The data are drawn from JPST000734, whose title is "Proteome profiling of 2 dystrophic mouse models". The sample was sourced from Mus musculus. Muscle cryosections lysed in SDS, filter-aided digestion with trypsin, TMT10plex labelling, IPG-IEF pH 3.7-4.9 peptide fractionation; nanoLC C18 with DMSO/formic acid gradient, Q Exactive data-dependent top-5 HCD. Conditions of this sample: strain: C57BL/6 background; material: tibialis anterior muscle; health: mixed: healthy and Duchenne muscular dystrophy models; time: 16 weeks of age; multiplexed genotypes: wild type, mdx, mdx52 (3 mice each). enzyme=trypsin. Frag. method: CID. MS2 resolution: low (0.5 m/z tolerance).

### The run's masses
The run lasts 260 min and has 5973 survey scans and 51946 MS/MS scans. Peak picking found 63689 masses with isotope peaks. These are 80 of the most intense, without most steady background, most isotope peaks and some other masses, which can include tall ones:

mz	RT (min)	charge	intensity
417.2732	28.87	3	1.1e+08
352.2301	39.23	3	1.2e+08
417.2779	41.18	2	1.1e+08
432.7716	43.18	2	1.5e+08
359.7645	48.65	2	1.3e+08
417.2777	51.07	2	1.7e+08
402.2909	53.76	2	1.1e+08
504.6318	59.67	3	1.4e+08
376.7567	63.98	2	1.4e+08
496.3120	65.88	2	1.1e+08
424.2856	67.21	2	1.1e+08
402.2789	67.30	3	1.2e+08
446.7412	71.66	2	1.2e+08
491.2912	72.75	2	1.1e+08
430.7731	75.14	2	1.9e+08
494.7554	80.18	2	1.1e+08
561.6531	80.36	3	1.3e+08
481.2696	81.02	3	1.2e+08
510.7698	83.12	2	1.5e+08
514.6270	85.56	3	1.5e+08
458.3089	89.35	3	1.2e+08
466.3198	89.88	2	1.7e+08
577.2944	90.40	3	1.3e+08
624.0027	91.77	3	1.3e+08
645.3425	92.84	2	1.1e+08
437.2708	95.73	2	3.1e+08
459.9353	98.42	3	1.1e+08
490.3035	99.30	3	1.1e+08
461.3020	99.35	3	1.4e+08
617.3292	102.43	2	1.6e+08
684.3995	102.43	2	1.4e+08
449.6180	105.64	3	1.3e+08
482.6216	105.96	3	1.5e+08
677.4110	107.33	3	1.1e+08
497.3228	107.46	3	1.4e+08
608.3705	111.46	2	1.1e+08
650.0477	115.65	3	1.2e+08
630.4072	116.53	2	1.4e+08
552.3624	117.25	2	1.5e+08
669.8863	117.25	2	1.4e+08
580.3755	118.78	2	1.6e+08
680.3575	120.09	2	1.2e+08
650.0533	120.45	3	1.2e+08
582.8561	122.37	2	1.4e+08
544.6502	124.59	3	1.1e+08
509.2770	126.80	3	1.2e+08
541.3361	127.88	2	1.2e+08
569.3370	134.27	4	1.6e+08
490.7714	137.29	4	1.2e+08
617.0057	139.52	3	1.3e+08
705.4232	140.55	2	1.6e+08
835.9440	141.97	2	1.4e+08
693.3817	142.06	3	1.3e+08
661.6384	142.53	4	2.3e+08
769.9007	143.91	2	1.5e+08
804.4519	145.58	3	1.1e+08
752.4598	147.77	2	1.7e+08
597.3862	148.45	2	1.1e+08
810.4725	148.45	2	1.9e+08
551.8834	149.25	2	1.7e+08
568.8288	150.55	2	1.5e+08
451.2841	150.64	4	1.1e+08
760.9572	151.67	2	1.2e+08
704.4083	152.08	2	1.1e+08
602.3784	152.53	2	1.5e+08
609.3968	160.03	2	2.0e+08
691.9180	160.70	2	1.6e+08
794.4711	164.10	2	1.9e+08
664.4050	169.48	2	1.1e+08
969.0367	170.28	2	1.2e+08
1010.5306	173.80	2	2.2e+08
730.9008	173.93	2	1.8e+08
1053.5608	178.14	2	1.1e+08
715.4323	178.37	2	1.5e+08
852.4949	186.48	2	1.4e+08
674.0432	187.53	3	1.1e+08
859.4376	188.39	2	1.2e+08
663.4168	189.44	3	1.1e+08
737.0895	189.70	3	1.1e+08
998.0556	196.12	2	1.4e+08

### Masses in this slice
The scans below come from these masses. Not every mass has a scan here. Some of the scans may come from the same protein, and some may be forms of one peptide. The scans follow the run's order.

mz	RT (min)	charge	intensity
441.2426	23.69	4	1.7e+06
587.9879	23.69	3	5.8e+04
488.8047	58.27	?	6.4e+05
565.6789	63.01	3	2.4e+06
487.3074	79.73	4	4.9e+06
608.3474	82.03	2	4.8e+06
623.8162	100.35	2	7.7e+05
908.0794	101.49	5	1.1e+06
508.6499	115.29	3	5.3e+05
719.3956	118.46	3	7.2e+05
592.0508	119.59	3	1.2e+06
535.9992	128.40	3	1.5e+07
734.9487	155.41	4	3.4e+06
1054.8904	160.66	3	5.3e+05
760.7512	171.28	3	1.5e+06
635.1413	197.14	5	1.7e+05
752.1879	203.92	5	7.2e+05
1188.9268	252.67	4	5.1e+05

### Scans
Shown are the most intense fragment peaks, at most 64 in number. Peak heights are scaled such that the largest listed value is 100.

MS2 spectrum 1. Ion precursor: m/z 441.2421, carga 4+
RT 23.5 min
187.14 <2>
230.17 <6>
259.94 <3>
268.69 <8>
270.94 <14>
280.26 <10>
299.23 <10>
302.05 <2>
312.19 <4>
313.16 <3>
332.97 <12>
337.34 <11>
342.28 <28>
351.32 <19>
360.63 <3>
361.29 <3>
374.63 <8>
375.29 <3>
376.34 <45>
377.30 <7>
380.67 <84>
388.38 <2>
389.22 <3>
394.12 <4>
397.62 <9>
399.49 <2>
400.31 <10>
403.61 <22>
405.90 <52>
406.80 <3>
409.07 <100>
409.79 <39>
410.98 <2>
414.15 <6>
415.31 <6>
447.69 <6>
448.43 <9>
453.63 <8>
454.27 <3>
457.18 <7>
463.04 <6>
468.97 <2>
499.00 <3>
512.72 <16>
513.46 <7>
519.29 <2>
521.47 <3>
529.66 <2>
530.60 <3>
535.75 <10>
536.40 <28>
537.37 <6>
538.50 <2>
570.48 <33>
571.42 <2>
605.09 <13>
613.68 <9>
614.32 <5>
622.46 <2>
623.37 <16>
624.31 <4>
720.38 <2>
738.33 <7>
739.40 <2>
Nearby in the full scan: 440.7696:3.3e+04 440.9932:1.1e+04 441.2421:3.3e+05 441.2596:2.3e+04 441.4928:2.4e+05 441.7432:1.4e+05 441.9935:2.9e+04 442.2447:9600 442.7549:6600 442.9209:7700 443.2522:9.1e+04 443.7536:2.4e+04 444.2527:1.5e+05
What each peak is: [(376.34, "y(1) +K[TMT6plex]"), (536.40, "y(2) +C[Carbamidomethyl]"), (623.37, "y(3) +S"), (738.33, "y(4) +D"), (351.32, "b(2)++ +[TMT6plex]-NK[TMT6plex]"), (448.43, "b(4)++ +HG"), (299.23, "b(4)+++"), (512.72, "b(5)++ +E"), (570.48, "b(6)++ +D"), (380.67, "b(6)+++"), (613.68, "b(7)++ +S"), (409.79, "b(7)+++"), (605.09, "b(7)-H2O++"), (342.28, "b(5)+++ or b(2)-H2O++"), (377.30, "y(1) M+1"), (537.37, "y(2) M+1"), (624.31, "y(3) M+1"), (739.40, "y(4) M+1")]
Possible peptides:
1. [TMT6plex]-NK[TMT6plex]HGEDSC[Carbamidomethyl]K[TMT6plex]: confident, 99%
From: Titin (Ttn, A2ASS6)

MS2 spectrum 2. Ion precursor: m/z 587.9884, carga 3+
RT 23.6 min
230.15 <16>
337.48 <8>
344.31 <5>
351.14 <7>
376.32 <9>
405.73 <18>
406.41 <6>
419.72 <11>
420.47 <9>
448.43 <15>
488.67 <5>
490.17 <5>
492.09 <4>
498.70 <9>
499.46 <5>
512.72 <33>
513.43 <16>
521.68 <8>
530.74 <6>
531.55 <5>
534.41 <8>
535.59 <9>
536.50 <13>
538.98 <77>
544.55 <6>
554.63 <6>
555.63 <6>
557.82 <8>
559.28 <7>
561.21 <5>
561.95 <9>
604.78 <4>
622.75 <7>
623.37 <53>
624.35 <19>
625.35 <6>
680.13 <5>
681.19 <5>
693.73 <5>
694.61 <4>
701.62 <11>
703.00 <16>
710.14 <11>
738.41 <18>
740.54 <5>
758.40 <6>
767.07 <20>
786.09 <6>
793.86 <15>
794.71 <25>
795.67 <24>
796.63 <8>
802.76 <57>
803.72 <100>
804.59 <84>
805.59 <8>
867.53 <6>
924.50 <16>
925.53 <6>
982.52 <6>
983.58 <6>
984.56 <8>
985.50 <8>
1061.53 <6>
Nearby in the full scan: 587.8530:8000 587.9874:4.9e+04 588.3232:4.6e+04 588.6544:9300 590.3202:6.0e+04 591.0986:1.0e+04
Same neutral mass as scan 1, at another charge and at about the same time. The peaks in common include that scan's b(4)++, b(5)++, y(1), y(2), y(3) and y(4).
What each peak is: [(376.32, "y(1) +K[TMT6plex]"), (536.50, "y(2) +C[Carbamidomethyl]"), (623.37, "y(3) +S"), (738.41, "y(4) +D"), (867.53, "y(5) +E"), (924.50, "y(6) +G"), (1061.53, "y(7) +H"), (710.14, "y(8)++ +K[TMT6plex]"), (344.31, "b(1) +[TMT6plex]-N"), (701.62, "b(2) +K[TMT6plex]"), (419.72, "b(3)++ +H"), (448.43, "b(4)++ +G"), (512.72, "b(5)++ +E"), (624.35, "y(3) M+1"), (925.53, "y(6) M+1")]
Possible peptides:
1. [TMT6plex]-NK[TMT6plex]HGEDSC[Carbamidomethyl]K[TMT6plex]: confident, 99%
From: Titin (Ttn, A2ASS6)

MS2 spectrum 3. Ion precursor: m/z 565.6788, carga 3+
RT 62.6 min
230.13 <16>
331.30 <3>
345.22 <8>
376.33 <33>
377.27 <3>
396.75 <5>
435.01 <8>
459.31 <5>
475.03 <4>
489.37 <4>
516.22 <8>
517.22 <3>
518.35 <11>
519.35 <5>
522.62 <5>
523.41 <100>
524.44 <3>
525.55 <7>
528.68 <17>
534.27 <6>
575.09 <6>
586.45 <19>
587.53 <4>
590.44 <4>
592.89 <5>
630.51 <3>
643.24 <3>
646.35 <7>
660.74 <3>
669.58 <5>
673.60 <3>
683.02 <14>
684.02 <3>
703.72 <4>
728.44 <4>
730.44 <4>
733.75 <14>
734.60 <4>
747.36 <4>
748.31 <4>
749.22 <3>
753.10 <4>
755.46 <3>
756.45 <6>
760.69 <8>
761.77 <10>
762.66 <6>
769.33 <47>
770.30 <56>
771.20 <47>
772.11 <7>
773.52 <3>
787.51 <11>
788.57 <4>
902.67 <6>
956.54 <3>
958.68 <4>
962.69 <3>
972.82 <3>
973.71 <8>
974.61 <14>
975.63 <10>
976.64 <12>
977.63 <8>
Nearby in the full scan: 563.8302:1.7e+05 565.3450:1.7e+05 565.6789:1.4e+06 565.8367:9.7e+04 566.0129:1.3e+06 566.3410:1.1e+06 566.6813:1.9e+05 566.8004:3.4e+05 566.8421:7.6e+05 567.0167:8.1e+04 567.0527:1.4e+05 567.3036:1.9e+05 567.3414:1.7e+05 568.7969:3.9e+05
What each peak is: [(376.33, "y(1) +K[TMT6plex]"), (733.75, "y(2) +K[TMT6plex]"), (475.03, "y(4)++ +SQ"), (525.55, "y(5)++ +T"), (575.09, "y(6)++ +V"), (683.02, "y(8)++ +SE"), (331.30, "b(1) +[TMT6plex]-T"), (646.35, "b(4) +SEV"), (747.36, "b(5) +T"), (377.27, "y(1) M+1"), (734.60, "y(2) M+1")]
Possible peptides:
1. [TMT6plex]-TSEVTSQK[TMT6plex]K[TMT6plex]: probable, 90%
From: Titin (Ttn, A2ASS6)

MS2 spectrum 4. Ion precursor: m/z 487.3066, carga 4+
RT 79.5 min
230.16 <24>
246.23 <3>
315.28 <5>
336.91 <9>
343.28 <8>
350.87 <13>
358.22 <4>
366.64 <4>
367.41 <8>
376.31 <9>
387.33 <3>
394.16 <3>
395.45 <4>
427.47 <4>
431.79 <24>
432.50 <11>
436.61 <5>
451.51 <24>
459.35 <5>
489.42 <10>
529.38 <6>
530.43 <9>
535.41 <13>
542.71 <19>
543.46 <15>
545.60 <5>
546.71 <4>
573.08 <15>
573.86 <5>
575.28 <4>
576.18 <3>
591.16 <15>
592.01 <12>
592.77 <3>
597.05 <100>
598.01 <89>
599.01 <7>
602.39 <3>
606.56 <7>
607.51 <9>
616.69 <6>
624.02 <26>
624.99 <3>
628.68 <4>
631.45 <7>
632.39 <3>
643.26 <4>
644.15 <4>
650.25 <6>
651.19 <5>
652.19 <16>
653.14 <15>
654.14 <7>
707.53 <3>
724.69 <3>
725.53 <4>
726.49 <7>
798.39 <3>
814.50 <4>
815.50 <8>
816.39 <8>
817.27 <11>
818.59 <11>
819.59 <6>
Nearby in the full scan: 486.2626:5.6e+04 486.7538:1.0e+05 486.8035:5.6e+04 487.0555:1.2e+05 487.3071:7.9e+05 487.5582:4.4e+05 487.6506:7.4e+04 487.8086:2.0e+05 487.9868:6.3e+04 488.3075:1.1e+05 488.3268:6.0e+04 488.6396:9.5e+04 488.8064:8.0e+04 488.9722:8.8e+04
What each peak is: [(376.31, "y(1) +K[TMT6plex]"), (431.79, "y(3)++ +EK[TMT6plex]"), (489.42, "y(4)++ +D"), (575.28, "y(6)++ +GD"), (624.02, "y(7)++ +P"), (535.41, "y(8)+++ +K[TMT6plex]"), (343.28, "b(1) +[TMT6plex]-I"), (350.87, "b(2)++ +K[TMT6plex]"), (542.71, "b(6)++"), (607.51, "b(7)++ +E"), (315.28, "a(1)")]
Possible peptides:
1. [TMT6plex]-IK[TMT6plex]PGDDEK[TMT6plex]K[TMT6plex]: confident, 99%
From: Titin (Ttn, A2ASS6)

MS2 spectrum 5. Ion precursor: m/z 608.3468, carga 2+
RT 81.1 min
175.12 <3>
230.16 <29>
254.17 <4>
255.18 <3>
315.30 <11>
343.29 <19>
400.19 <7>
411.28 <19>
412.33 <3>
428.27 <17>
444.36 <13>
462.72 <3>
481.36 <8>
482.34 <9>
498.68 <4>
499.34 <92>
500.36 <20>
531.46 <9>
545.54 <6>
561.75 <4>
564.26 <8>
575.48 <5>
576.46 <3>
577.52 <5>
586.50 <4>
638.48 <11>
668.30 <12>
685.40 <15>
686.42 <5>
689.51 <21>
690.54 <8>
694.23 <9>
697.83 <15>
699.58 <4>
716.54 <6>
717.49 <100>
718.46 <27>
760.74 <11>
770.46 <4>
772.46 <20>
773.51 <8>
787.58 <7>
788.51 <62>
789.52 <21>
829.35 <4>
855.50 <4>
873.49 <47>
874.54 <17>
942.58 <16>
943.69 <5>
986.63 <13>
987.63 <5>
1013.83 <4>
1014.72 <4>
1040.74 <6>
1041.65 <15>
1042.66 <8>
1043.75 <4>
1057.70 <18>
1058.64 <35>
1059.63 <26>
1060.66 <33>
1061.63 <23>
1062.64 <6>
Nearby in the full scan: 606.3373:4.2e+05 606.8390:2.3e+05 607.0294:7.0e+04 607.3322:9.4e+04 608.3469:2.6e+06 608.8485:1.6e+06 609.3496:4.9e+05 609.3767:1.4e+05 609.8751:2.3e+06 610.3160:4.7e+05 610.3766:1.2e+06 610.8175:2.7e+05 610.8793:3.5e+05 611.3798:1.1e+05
What each peak is: [(175.12, "y(1) +R"), (428.27, "y(4) +PGV"), (499.34, "y(5) +A"), (685.40, "y(7) +GE"), (772.46, "y(8) +S"), (873.49, "y(9) +T"), (343.29, "b(1) +[TMT6plex]-L"), (444.36, "b(2) +T"), (531.46, "b(3) +S"), (717.49, "b(5) +GE"), (788.51, "b(6) +A"), (942.58, "b(8) +PG"), (1041.65, "b(9) +V"), (411.28, "y(4)-NH3"), (481.36, "y(5)-H2O"), (482.34, "y(5)-NH3"), (668.30, "y(7)-NH3"), (855.50, "y(9)-H2O"), (699.58, "b(5)-H2O"), (770.46, "b(6)-H2O"), (315.30, "a(1)"), (412.33, "y(4)-NH3 M+1"), (500.36, "y(5) M+1"), (686.42, "y(7) M+1"), (718.46, "b(5) M+1"), (773.51, "y(8) M+1"), (789.52, "b(6) M+1"), (874.54, "y(9) M+1"), (943.69, "b(8) M+1"), (1042.66, "b(9) M+1")]
Possible peptides:
1. [TMT6plex]-LTSGEAPGVR: confident, 99%
From: Titin (Ttn, A2ASS6)

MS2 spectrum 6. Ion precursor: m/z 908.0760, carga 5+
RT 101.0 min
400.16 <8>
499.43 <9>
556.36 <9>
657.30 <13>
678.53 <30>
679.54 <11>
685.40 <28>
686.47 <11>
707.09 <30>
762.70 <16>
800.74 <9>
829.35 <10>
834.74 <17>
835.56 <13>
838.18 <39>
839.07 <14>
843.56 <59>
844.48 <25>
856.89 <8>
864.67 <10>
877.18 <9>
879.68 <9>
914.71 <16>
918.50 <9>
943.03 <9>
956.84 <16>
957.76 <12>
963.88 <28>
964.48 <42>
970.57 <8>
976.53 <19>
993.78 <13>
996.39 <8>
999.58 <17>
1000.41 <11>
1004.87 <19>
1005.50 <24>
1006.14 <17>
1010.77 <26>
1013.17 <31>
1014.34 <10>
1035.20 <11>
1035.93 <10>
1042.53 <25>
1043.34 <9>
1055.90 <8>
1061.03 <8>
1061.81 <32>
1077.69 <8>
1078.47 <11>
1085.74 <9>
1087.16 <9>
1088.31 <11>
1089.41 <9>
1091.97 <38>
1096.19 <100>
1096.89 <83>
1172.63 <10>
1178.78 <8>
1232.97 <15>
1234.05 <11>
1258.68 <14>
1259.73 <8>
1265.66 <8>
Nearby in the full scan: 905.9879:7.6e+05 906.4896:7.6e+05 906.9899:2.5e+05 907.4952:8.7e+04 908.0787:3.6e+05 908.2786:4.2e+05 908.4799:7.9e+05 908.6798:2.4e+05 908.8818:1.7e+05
What each peak is: none
Possible peptides: no confident match

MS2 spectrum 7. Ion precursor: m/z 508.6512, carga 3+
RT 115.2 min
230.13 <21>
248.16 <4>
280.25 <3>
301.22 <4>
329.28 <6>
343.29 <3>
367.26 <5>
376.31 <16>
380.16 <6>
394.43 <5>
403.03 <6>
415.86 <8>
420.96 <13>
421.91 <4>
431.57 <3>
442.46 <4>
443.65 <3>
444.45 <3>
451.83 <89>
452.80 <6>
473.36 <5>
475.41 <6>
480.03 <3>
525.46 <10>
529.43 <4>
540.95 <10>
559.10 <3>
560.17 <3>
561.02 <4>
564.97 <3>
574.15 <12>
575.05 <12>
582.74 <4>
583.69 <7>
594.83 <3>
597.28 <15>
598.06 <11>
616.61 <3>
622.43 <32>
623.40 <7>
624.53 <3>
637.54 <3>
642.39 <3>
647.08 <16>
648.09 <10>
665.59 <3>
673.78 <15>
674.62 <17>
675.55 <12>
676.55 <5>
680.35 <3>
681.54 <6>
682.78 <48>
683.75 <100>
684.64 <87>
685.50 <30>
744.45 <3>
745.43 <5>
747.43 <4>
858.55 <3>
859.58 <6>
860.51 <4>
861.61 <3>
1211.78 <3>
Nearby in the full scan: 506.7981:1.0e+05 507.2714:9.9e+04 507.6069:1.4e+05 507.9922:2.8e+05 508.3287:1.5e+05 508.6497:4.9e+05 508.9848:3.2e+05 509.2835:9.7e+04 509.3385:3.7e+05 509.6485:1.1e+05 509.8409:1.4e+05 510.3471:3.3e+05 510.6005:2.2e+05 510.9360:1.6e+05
What each peak is: [(376.31, "y(1) +K[TMT6plex]"), (475.41, "y(2) +V"), (622.43, "y(3) +F"), (394.43, "b(3)++ +[TMT6plex]-K[TMT6plex]GE[Methyl]"), (451.83, "b(4)++ +D"), (525.46, "b(5)++ +F"), (575.05, "b(6)++ +V"), (623.40, "y(3) M+1")]
Possible peptides:
1. [TMT6plex]-K[TMT6plex]GE[Methyl]DFVK[TMT6plex]: probable, 85%
From: Malate dehydrogenase, mitochondrial (Mdh2, P08249)

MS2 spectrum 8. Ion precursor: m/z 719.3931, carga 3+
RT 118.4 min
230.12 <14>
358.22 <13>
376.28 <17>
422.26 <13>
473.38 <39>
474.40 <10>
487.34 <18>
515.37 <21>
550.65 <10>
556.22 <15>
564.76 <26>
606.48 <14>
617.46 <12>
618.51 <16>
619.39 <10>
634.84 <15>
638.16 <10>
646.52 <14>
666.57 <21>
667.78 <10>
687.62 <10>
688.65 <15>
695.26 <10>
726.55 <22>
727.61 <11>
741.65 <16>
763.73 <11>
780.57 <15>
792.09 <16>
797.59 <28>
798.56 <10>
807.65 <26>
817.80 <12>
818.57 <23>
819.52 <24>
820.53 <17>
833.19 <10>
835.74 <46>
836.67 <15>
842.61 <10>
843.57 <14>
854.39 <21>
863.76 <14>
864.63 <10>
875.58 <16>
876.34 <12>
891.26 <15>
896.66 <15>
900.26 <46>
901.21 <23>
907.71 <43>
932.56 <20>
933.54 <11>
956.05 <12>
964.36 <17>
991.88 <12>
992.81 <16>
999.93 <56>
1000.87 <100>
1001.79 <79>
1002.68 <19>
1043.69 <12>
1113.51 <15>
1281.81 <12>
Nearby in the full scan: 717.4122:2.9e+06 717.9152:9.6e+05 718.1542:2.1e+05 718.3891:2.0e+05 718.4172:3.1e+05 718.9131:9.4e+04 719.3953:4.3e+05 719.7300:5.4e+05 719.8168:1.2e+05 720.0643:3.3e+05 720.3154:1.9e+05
What each peak is: [(376.28, "y(1) +K[TMT6plex]"), (473.38, "y(2) +P"), (726.55, "y(4) +PR"), (797.59, "y(5) +A"), (896.66, "y(6) +V"), (1043.69, "y(7) +F"), (741.65, "y(11)++"), (792.09, "y(12)++ +T"), (835.74, "y(13)++ +S"), (900.26, "y(14)++ +E"), (358.22, "b(1) +[TMT6plex]-Q"), (487.34, "b(2) +E"), (1113.51, "b(8)"), (842.61, "b(13)++"), (780.57, "y(5)-NH3"), (891.26, "b(14)++ or y(14)-H2O++"), (474.40, "y(2) M+1"), (727.61, "y(4) M+1"), (798.56, "y(5) M+1")]
Possible peptides:
1. [TMT6plex]-QESTSTSYFVAPRPK[TMT6plex]: confident, 99%
From: Synaptopodin-2 (Synpo2, Q91YE8)

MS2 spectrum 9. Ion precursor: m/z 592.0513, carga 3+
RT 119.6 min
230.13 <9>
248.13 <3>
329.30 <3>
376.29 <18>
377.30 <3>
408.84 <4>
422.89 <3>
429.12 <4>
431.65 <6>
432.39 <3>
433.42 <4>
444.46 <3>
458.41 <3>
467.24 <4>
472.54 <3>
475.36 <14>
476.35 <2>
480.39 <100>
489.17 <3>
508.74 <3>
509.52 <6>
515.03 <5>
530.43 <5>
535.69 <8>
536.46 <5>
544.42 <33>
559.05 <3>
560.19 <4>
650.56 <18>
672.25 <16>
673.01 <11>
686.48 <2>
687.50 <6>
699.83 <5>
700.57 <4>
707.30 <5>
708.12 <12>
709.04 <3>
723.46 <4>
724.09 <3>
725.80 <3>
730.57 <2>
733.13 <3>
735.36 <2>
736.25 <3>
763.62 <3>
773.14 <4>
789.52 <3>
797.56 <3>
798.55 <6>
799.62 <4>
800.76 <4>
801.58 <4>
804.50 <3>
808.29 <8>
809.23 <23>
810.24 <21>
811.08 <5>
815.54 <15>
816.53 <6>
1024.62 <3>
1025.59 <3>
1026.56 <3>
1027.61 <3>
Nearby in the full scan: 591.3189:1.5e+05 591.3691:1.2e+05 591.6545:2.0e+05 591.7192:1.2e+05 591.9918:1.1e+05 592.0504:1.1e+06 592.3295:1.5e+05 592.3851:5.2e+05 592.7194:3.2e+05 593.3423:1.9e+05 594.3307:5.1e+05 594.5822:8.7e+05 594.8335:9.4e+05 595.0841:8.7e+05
What each peak is: [(376.29, "y(1) +K[TMT6plex]"), (475.36, "y(2) +V"), (687.50, "y(4) +VL"), (815.54, "y(5) +Q"), (723.46, "y(9)++"), (329.30, "b(1) +[TMT6plex]-V"), (686.48, "b(2) +K[TMT6plex]"), (480.39, "b(5)++ +GTD"), (544.42, "b(6)++ +Q"), (650.56, "b(8)++ +VL"), (377.30, "y(1) M+1"), (476.35, "y(2) M+1"), (816.53, "y(5) M+1")]
Possible peptides:
1. [TMT6plex]-VK[TMT6plex]GTDQVLVK[TMT6plex]: confident, 99%
From: Titin (Ttn, A2ASS6)

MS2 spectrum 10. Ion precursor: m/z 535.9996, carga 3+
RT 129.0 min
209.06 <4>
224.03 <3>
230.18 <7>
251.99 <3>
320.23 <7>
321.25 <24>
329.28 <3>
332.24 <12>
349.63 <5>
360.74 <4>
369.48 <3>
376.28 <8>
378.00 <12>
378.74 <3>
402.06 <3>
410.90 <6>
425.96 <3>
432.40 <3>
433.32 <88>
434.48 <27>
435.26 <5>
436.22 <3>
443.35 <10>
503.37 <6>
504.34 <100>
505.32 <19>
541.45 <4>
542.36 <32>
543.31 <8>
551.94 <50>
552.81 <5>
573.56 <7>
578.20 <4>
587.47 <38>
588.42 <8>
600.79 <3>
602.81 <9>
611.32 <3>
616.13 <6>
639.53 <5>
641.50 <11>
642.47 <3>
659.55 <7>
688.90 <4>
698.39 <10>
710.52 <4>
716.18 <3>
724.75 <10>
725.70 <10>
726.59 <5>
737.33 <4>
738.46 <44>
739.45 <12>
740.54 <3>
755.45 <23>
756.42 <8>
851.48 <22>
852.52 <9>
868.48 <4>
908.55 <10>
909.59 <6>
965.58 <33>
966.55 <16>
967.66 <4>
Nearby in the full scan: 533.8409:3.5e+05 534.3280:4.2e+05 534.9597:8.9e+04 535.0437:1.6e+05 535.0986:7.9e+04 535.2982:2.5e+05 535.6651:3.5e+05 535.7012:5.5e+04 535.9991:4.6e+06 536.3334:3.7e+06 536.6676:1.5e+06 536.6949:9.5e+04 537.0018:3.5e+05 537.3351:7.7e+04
What each peak is: [(376.28, "y(1) +K[TMT6plex]"), (433.32, "y(2) +G"), (504.34, "y(3) +A"), (641.50, "y(4) +H"), (321.25, "y(4)++"), (698.39, "y(5) +G"), (755.45, "y(6) +G"), (868.48, "y(7) +I"), (329.28, "b(1) +[TMT6plex]-V"), (443.35, "b(2) +N"), (542.36, "b(3) +V"), (738.46, "b(5) +PV"), (908.55, "b(7) +IG"), (965.58, "b(8) +G"), (551.94, "b(9)++ +H"), (587.47, "b(10)++ +A"), (710.52, "a(5)"), (851.48, "b(6) or y(7)-NH3"), (434.48, "y(2) M+1"), (505.32, "y(3) M+1"), (543.31, "b(3) M+1"), (642.47, "y(4) M+1"), (739.45, "b(5) M+1"), (756.42, "y(6) M+1"), (909.59, "b(7) M+1"), (966.55, "b(8) M+1")]
Possible peptides:
1. [TMT6plex]-VNVPVIGGHAGK[TMT6plex]: confident, 99%
From: Malate dehydrogenase, mitochondrial (Mdh2, P08249)

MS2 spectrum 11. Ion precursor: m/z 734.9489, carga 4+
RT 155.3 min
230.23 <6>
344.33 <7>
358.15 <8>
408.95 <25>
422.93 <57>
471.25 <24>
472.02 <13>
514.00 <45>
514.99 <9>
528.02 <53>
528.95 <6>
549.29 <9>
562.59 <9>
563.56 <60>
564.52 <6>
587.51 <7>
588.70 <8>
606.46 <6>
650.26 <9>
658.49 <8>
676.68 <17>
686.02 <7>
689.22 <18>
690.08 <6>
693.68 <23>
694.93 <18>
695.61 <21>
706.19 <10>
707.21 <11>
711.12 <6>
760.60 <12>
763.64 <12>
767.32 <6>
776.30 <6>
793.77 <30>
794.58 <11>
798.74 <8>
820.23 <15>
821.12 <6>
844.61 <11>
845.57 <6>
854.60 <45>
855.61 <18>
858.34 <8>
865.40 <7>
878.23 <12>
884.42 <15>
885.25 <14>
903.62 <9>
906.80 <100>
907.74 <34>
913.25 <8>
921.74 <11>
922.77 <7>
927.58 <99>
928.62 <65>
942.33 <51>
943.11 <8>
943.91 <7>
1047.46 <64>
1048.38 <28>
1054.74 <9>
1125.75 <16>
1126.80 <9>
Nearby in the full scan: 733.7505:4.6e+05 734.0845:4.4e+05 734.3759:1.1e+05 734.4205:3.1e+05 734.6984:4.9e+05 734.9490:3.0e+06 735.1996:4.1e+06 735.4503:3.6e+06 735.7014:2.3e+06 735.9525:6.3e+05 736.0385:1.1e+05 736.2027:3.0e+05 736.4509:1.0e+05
What each peak is: [(658.49, "y(6)"), (854.60, "y(8) +PV"), (606.46, "y(9)++ +K[TMT6plex]"), (650.26, "y(10)++ +S"), (693.68, "y(11)++ +S"), (793.77, "y(13)++ +SI"), (858.34, "y(14)++ +E"), (906.80, "y(15)++ +P"), (942.33, "y(16)++ +A"), (1047.46, "y(18)++ +PI"), (587.51, "b(1) +[TMT6plex]-K[TMT6plex]"), (358.15, "b(2)++ +Q"), (844.61, "b(3) +E"), (422.93, "b(3)++"), (471.25, "b(4)++ +P"), (1054.74, "b(5) +I"), (528.02, "b(5)++"), (1125.75, "b(6) +A"), (563.56, "b(6)++"), (676.68, "b(8)++ +PE"), (820.23, "b(11)++ +SIS"), (760.60, "b(15)+++"), (921.74, "b(20)+++"), (845.57, "b(3) M+1"), (855.61, "y(8) M+1"), (1126.80, "b(6) M+1")]
Possible peptides:
1. [TMT6plex]-K[TMT6plex]QEPIAPESISSK[TMT6plex]PVIVTGLR: confident, 99%
From: Titin (Ttn, A2ASS6)

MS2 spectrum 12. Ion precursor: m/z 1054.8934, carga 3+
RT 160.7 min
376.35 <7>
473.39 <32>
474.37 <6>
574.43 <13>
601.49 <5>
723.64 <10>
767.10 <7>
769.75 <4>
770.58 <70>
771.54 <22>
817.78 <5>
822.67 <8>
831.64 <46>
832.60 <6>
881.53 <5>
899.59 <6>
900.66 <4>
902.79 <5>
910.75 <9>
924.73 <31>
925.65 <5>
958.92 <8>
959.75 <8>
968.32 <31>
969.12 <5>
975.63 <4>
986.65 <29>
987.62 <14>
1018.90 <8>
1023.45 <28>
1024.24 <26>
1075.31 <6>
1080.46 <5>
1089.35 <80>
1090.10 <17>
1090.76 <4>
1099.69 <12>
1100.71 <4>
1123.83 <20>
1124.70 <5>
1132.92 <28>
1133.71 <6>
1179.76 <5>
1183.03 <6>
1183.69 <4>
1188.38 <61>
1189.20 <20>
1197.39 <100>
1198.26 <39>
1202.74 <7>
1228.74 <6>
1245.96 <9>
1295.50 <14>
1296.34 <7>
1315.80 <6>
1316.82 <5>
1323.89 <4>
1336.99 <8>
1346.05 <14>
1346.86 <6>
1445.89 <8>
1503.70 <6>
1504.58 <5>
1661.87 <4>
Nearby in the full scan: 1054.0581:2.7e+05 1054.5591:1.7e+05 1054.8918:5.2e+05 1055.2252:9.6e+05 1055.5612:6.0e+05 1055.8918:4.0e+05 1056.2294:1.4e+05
What each peak is: [(376.35, "y(1) +K[TMT6plex]"), (473.39, "y(2) +P"), (574.43, "y(3) +T"), (770.58, "y(5) +PV"), (899.59, "y(6) +E"), (986.65, "y(7) +S"), (1099.69, "y(8) +I"), (1228.74, "y(9) +E"), (1315.80, "y(10) +S"), (975.63, "b(4)"), (1202.74, "b(6) +NL"), (1316.82, "b(8) +GG"), (1445.89, "b(9) +E"), (723.64, "b(9)++"), (767.10, "b(10)++ +S"), (1661.87, "b(11) +E"), (831.64, "b(11)++"), (924.73, "b(12)++ +W"), (968.32, "b(13)++ +S"), (1089.35, "b(15)++ +EI"), (1132.92, "b(16)++ +S"), (1197.39, "b(17)++ +E"), (1245.96, "b(18)++ +P"), (1295.50, "b(19)++ +V"), (1346.05, "b(20)++ +T"), (881.53, "y(6)-H2O"), (822.67, "b(11)-H2O++"), (1023.45, "b(14)-H2O++"), (1123.83, "b(16)-H2O++"), (1188.38, "b(17)-H2O++"), (1336.99, "b(20)-H2O++"), (474.37, "y(2) M+1"), (771.54, "y(5) M+1"), (900.66, "y(6) M+1"), (987.62, "y(7) M+1"), (1100.71, "y(8) M+1")]
Possible peptides:
1. [TMT6plex]-VK[TMT6plex]C[Carbamidomethyl]ENLGGESEWSEISEPVTPK[TMT6plex]: confident, 99%
From: Titin (Ttn, A2ASS6)

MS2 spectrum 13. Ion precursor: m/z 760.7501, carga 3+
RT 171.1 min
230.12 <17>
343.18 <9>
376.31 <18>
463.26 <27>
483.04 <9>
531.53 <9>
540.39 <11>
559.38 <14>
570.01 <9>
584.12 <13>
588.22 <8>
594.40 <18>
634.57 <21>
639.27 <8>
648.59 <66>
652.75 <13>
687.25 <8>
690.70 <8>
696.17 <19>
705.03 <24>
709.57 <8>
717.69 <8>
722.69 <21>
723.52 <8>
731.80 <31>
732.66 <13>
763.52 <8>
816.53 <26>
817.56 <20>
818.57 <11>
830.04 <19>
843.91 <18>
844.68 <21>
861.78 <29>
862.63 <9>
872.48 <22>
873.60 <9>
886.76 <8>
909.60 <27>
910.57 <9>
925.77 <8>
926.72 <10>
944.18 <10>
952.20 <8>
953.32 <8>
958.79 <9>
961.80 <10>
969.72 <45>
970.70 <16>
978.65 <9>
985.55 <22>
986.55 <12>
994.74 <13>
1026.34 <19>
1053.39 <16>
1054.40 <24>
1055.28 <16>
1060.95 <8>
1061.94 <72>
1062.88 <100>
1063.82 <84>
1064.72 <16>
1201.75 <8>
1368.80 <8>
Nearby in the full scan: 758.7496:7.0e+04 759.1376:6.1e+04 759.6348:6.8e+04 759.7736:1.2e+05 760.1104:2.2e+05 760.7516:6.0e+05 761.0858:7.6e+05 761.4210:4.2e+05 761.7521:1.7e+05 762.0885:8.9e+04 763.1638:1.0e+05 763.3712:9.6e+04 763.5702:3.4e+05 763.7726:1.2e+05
What each peak is: [(376.31, "y(1) +K[TMT6plex]"), (463.26, "y(2) +S"), (594.40, "y(3) +M"), (872.48, "y(5) +DY"), (985.55, "y(6) +L"), (1201.75, "y(8) +SE"), (861.78, "y(10)++ +YK[TMT6plex]"), (969.72, "y(12)++ +SE"), (343.18, "b(1) +[TMT6plex]-L"), (559.38, "b(3) +SE"), (540.39, "b(5)++ +YK[TMT6plex]"), (584.12, "b(6)++ +S"), (648.59, "b(7)++ +E"), (705.03, "b(8)++ +L"), (843.91, "b(10)++ +DY"), (909.60, "b(11)++ +M"), (639.27, "b(7)-H2O++"), (696.17, "b(8)-H2O++"), (944.18, "b(12)-H2O++"), (873.60, "y(5) M+1"), (986.55, "y(6) M+1")]
Possible peptides:
1. [TMT6plex]-LSEYK[TMT6plex]SELDYMSK[TMT6plex]: confident, 99%
From: Titin (Ttn, A2ASS6)

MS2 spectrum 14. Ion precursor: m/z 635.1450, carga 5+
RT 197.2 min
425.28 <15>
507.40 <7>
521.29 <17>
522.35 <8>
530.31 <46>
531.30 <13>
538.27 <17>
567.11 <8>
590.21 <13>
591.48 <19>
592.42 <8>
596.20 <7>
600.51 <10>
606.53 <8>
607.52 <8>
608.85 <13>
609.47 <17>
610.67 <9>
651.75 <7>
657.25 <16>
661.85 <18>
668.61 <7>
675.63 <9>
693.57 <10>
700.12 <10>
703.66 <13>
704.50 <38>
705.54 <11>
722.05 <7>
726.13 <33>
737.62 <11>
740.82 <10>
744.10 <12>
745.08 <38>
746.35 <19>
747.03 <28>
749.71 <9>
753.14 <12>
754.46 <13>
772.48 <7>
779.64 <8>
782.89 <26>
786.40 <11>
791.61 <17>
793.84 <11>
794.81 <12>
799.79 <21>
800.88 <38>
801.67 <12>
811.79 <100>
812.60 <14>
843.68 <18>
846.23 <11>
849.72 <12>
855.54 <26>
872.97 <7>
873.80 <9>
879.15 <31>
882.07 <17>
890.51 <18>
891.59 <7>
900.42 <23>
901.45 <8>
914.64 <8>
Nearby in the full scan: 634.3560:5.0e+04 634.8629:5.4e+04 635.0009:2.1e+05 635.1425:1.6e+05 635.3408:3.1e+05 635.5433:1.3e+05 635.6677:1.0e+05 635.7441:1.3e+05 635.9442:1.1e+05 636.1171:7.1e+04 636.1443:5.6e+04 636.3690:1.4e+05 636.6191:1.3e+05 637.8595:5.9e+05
What each peak is: [(425.28, "y(3) +HIR"), (538.27, "y(4) +L"), (609.47, "y(5) +A"), (772.48, "y(6) +Y"), (914.64, "y(15)++"), (726.13, "y(18)+++ +PHI"), (745.08, "y(19)+++ +G"), (811.79, "y(21)+++ +SL"), (530.31, "b(3) +[TMT6plex]-DGQ"), (737.62, "b(12)++"), (843.68, "b(14)++ +IV"), (800.88, "b(20)+++"), (879.15, "b(22)+++ +YA"), (531.30, "b(3) M+1")]
Possible peptides:
1. [TMT6plex]-DGQPLSLGPHIEIVHEGLDYYALHIR: probable, 90%
From: Titin (Ttn, A2ASS6)

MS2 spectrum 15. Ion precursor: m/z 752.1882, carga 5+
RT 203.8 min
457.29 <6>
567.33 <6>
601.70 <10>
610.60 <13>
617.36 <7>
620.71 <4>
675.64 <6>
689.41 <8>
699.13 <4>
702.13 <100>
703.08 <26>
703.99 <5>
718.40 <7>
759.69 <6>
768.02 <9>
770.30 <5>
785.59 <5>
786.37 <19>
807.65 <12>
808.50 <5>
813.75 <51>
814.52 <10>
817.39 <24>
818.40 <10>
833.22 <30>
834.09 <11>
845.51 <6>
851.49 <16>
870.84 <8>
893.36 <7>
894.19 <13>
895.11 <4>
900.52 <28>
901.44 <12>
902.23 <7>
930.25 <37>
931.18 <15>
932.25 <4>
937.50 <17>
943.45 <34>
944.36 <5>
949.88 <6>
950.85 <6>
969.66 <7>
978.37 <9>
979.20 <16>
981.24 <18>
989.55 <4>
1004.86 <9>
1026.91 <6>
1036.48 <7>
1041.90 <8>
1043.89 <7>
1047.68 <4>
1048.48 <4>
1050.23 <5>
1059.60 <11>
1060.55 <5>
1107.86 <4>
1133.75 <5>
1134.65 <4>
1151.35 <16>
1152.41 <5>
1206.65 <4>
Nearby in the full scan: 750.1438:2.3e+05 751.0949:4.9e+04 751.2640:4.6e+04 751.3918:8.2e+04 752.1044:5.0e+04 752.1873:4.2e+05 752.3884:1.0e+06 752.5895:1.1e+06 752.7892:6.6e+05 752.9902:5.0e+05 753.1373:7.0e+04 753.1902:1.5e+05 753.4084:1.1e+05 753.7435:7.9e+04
What each peak is: [(1036.48, "y(8)"), (702.13, "y(11)++ +IRP"), (833.22, "y(13)++ +FD"), (601.70, "y(14)+++ +H"), (930.25, "y(15)++ +G"), (1107.86, "y(18)++ +QNI"), (1151.35, "y(19)++ +S"), (768.02, "y(19)+++"), (813.75, "y(20)+++ +H"), (851.49, "y(21)+++ +L"), (900.52, "y(22)+++ +F"), (943.45, "y(23)+++ +E"), (1004.86, "y(25)+++ +AL"), (457.29, "b(2) +[TMT6plex]-QV"), (617.36, "b(3) +C[Carbamidomethyl]"), (817.39, "b(5) +EA"), (1059.60, "b(7) +LE"), (1206.65, "b(8) +F"), (818.40, "b(5) M+1"), (1060.55, "b(7) M+1")]
Possible peptides:
1. [TMT6plex]-QVC[Carbamidomethyl]EALEFLHSQNIGHFDIRPENIIYQTR: confident, 99%
From: Titin (Ttn, A2ASS6)

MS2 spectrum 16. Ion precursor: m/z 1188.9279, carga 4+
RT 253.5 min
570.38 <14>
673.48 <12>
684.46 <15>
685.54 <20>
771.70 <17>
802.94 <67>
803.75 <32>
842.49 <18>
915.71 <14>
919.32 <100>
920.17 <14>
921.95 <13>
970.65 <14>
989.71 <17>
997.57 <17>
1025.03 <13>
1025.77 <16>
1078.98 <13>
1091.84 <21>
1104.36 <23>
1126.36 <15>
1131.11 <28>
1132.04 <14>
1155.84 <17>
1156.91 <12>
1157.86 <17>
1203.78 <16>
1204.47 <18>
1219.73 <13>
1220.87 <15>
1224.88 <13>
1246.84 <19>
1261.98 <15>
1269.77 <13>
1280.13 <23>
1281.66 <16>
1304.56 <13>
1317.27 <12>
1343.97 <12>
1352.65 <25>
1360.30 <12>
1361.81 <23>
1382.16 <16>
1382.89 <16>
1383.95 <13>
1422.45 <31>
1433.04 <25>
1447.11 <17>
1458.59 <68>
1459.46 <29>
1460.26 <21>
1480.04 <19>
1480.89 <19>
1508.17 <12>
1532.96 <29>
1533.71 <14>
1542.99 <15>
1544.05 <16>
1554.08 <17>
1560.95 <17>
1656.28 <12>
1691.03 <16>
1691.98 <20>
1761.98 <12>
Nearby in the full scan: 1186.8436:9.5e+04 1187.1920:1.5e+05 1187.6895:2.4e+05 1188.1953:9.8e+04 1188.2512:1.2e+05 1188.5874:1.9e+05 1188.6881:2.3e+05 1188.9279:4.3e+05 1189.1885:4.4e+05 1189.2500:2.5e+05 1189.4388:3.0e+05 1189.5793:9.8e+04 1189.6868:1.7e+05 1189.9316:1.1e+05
What each peak is: [(673.48, "y(4)"), (915.71, "y(6) +IE"), (1224.88, "y(9) +PIV"), (1480.04, "y(12) +PTG"), (919.32, "y(13)++ +K[TMT6plex]"), (1447.11, "y(20)++"), (1554.08, "y(22)++ +DV"), (570.38, "b(3) +[TMT6plex]-VQL"), (771.70, "b(5) +SN"), (842.49, "b(6) +A"), (989.71, "b(7) +F"), (1246.84, "b(10) +GTV"), (1361.81, "b(11) +D"), (1761.98, "b(15)"), (1458.59, "b(23)++"), (1422.45, "b(34)+++"), (1433.04, "b(12) or y(34)+++"), (1480.89, "y(12) M+1")]
Possible peptides:
1. [TMT6plex]-VQLSNAFGTVDATLDVEIQ[Deamidated]DK[TMT6plex]PDK[TMT6plex]PTGPIVIEALLK[TMT6plex]: likely, 75%
2. [TMT6plex]-VQLSNAFGTVDATLDVEIQDK[TMT6plex]PDK[TMT6plex]PTGPIVIEALLK[TMT6plex] isolated at M+1: unlikely, 15%
From: Titin (Ttn, A2ASS6)

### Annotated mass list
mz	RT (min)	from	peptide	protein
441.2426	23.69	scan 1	[TMT6plex]-NK[TMT6plex]HGEDSC[Carbamidomethyl]K[TMT6plex]	Ttn
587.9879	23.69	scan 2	[TMT6plex]-NK[TMT6plex]HGEDSC[Carbamidomethyl]K[TMT6plex]	Ttn
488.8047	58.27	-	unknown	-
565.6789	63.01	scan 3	[TMT6plex]-TSEVTSQK[TMT6plex]K[TMT6plex]	Ttn
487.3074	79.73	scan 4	[TMT6plex]-IK[TMT6plex]PGDDEK[TMT6plex]K[TMT6plex]	Ttn
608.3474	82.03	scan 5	[TMT6plex]-LTSGEAPGVR	Ttn
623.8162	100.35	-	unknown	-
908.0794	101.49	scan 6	unknown	-
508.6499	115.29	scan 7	[TMT6plex]-K[TMT6plex]GE[Methyl]DFVK[TMT6plex]	Mdh2
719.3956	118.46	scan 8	[TMT6plex]-QESTSTSYFVAPRPK[TMT6plex]	Synpo2
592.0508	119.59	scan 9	[TMT6plex]-VK[TMT6plex]GTDQVLVK[TMT6plex]	Ttn
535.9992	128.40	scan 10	[TMT6plex]-VNVPVIGGHAGK[TMT6plex]	Mdh2
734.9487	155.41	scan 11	[TMT6plex]-K[TMT6plex]QEPIAPESISSK[TMT6plex]PVIVTGLR	Ttn
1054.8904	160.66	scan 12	[TMT6plex]-VK[TMT6plex]C[Carbamidomethyl]ENLGGESEWSEISEPVTPK[TMT6plex]	Ttn
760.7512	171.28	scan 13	[TMT6plex]-LSEYK[TMT6plex]SELDYMSK[TMT6plex]	Ttn
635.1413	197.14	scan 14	[TMT6plex]-DGQPLSLGPHIEIVHEGLDYYALHIR	Ttn
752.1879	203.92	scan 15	[TMT6plex]-QVC[Carbamidomethyl]EALEFLHSQNIGHFDIRPENIIYQTR	Ttn
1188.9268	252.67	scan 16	[TMT6plex]-VQLSNAFGTVDATLDVEIQ[Deamidated]DK[TMT6plex]PDK[TMT6plex]PTGPIVIEALLK[TMT6plex] (uncertain)	Ttn

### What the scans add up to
- Scans 1, 2, 3, 4, 5, 9, 11, 12, 13, 14, 15 and 16: 11 peptides of Titin (Ttn, A2ASS6). These scans cover residues 32316-32325, 32491-32526, 32688-32709, 33073-33082, 33143-33171, 33518-33526, 33557-33565, 33619-33644, 34004-34016, 34628-34648 and 34746-34754 of its 35213 residues.
- Scans 7 and 10: 2 peptides of Malate dehydrogenase, mitochondrial (Mdh2, P08249). These scans cover residues 192-203 and 329-335 of its 338 residues.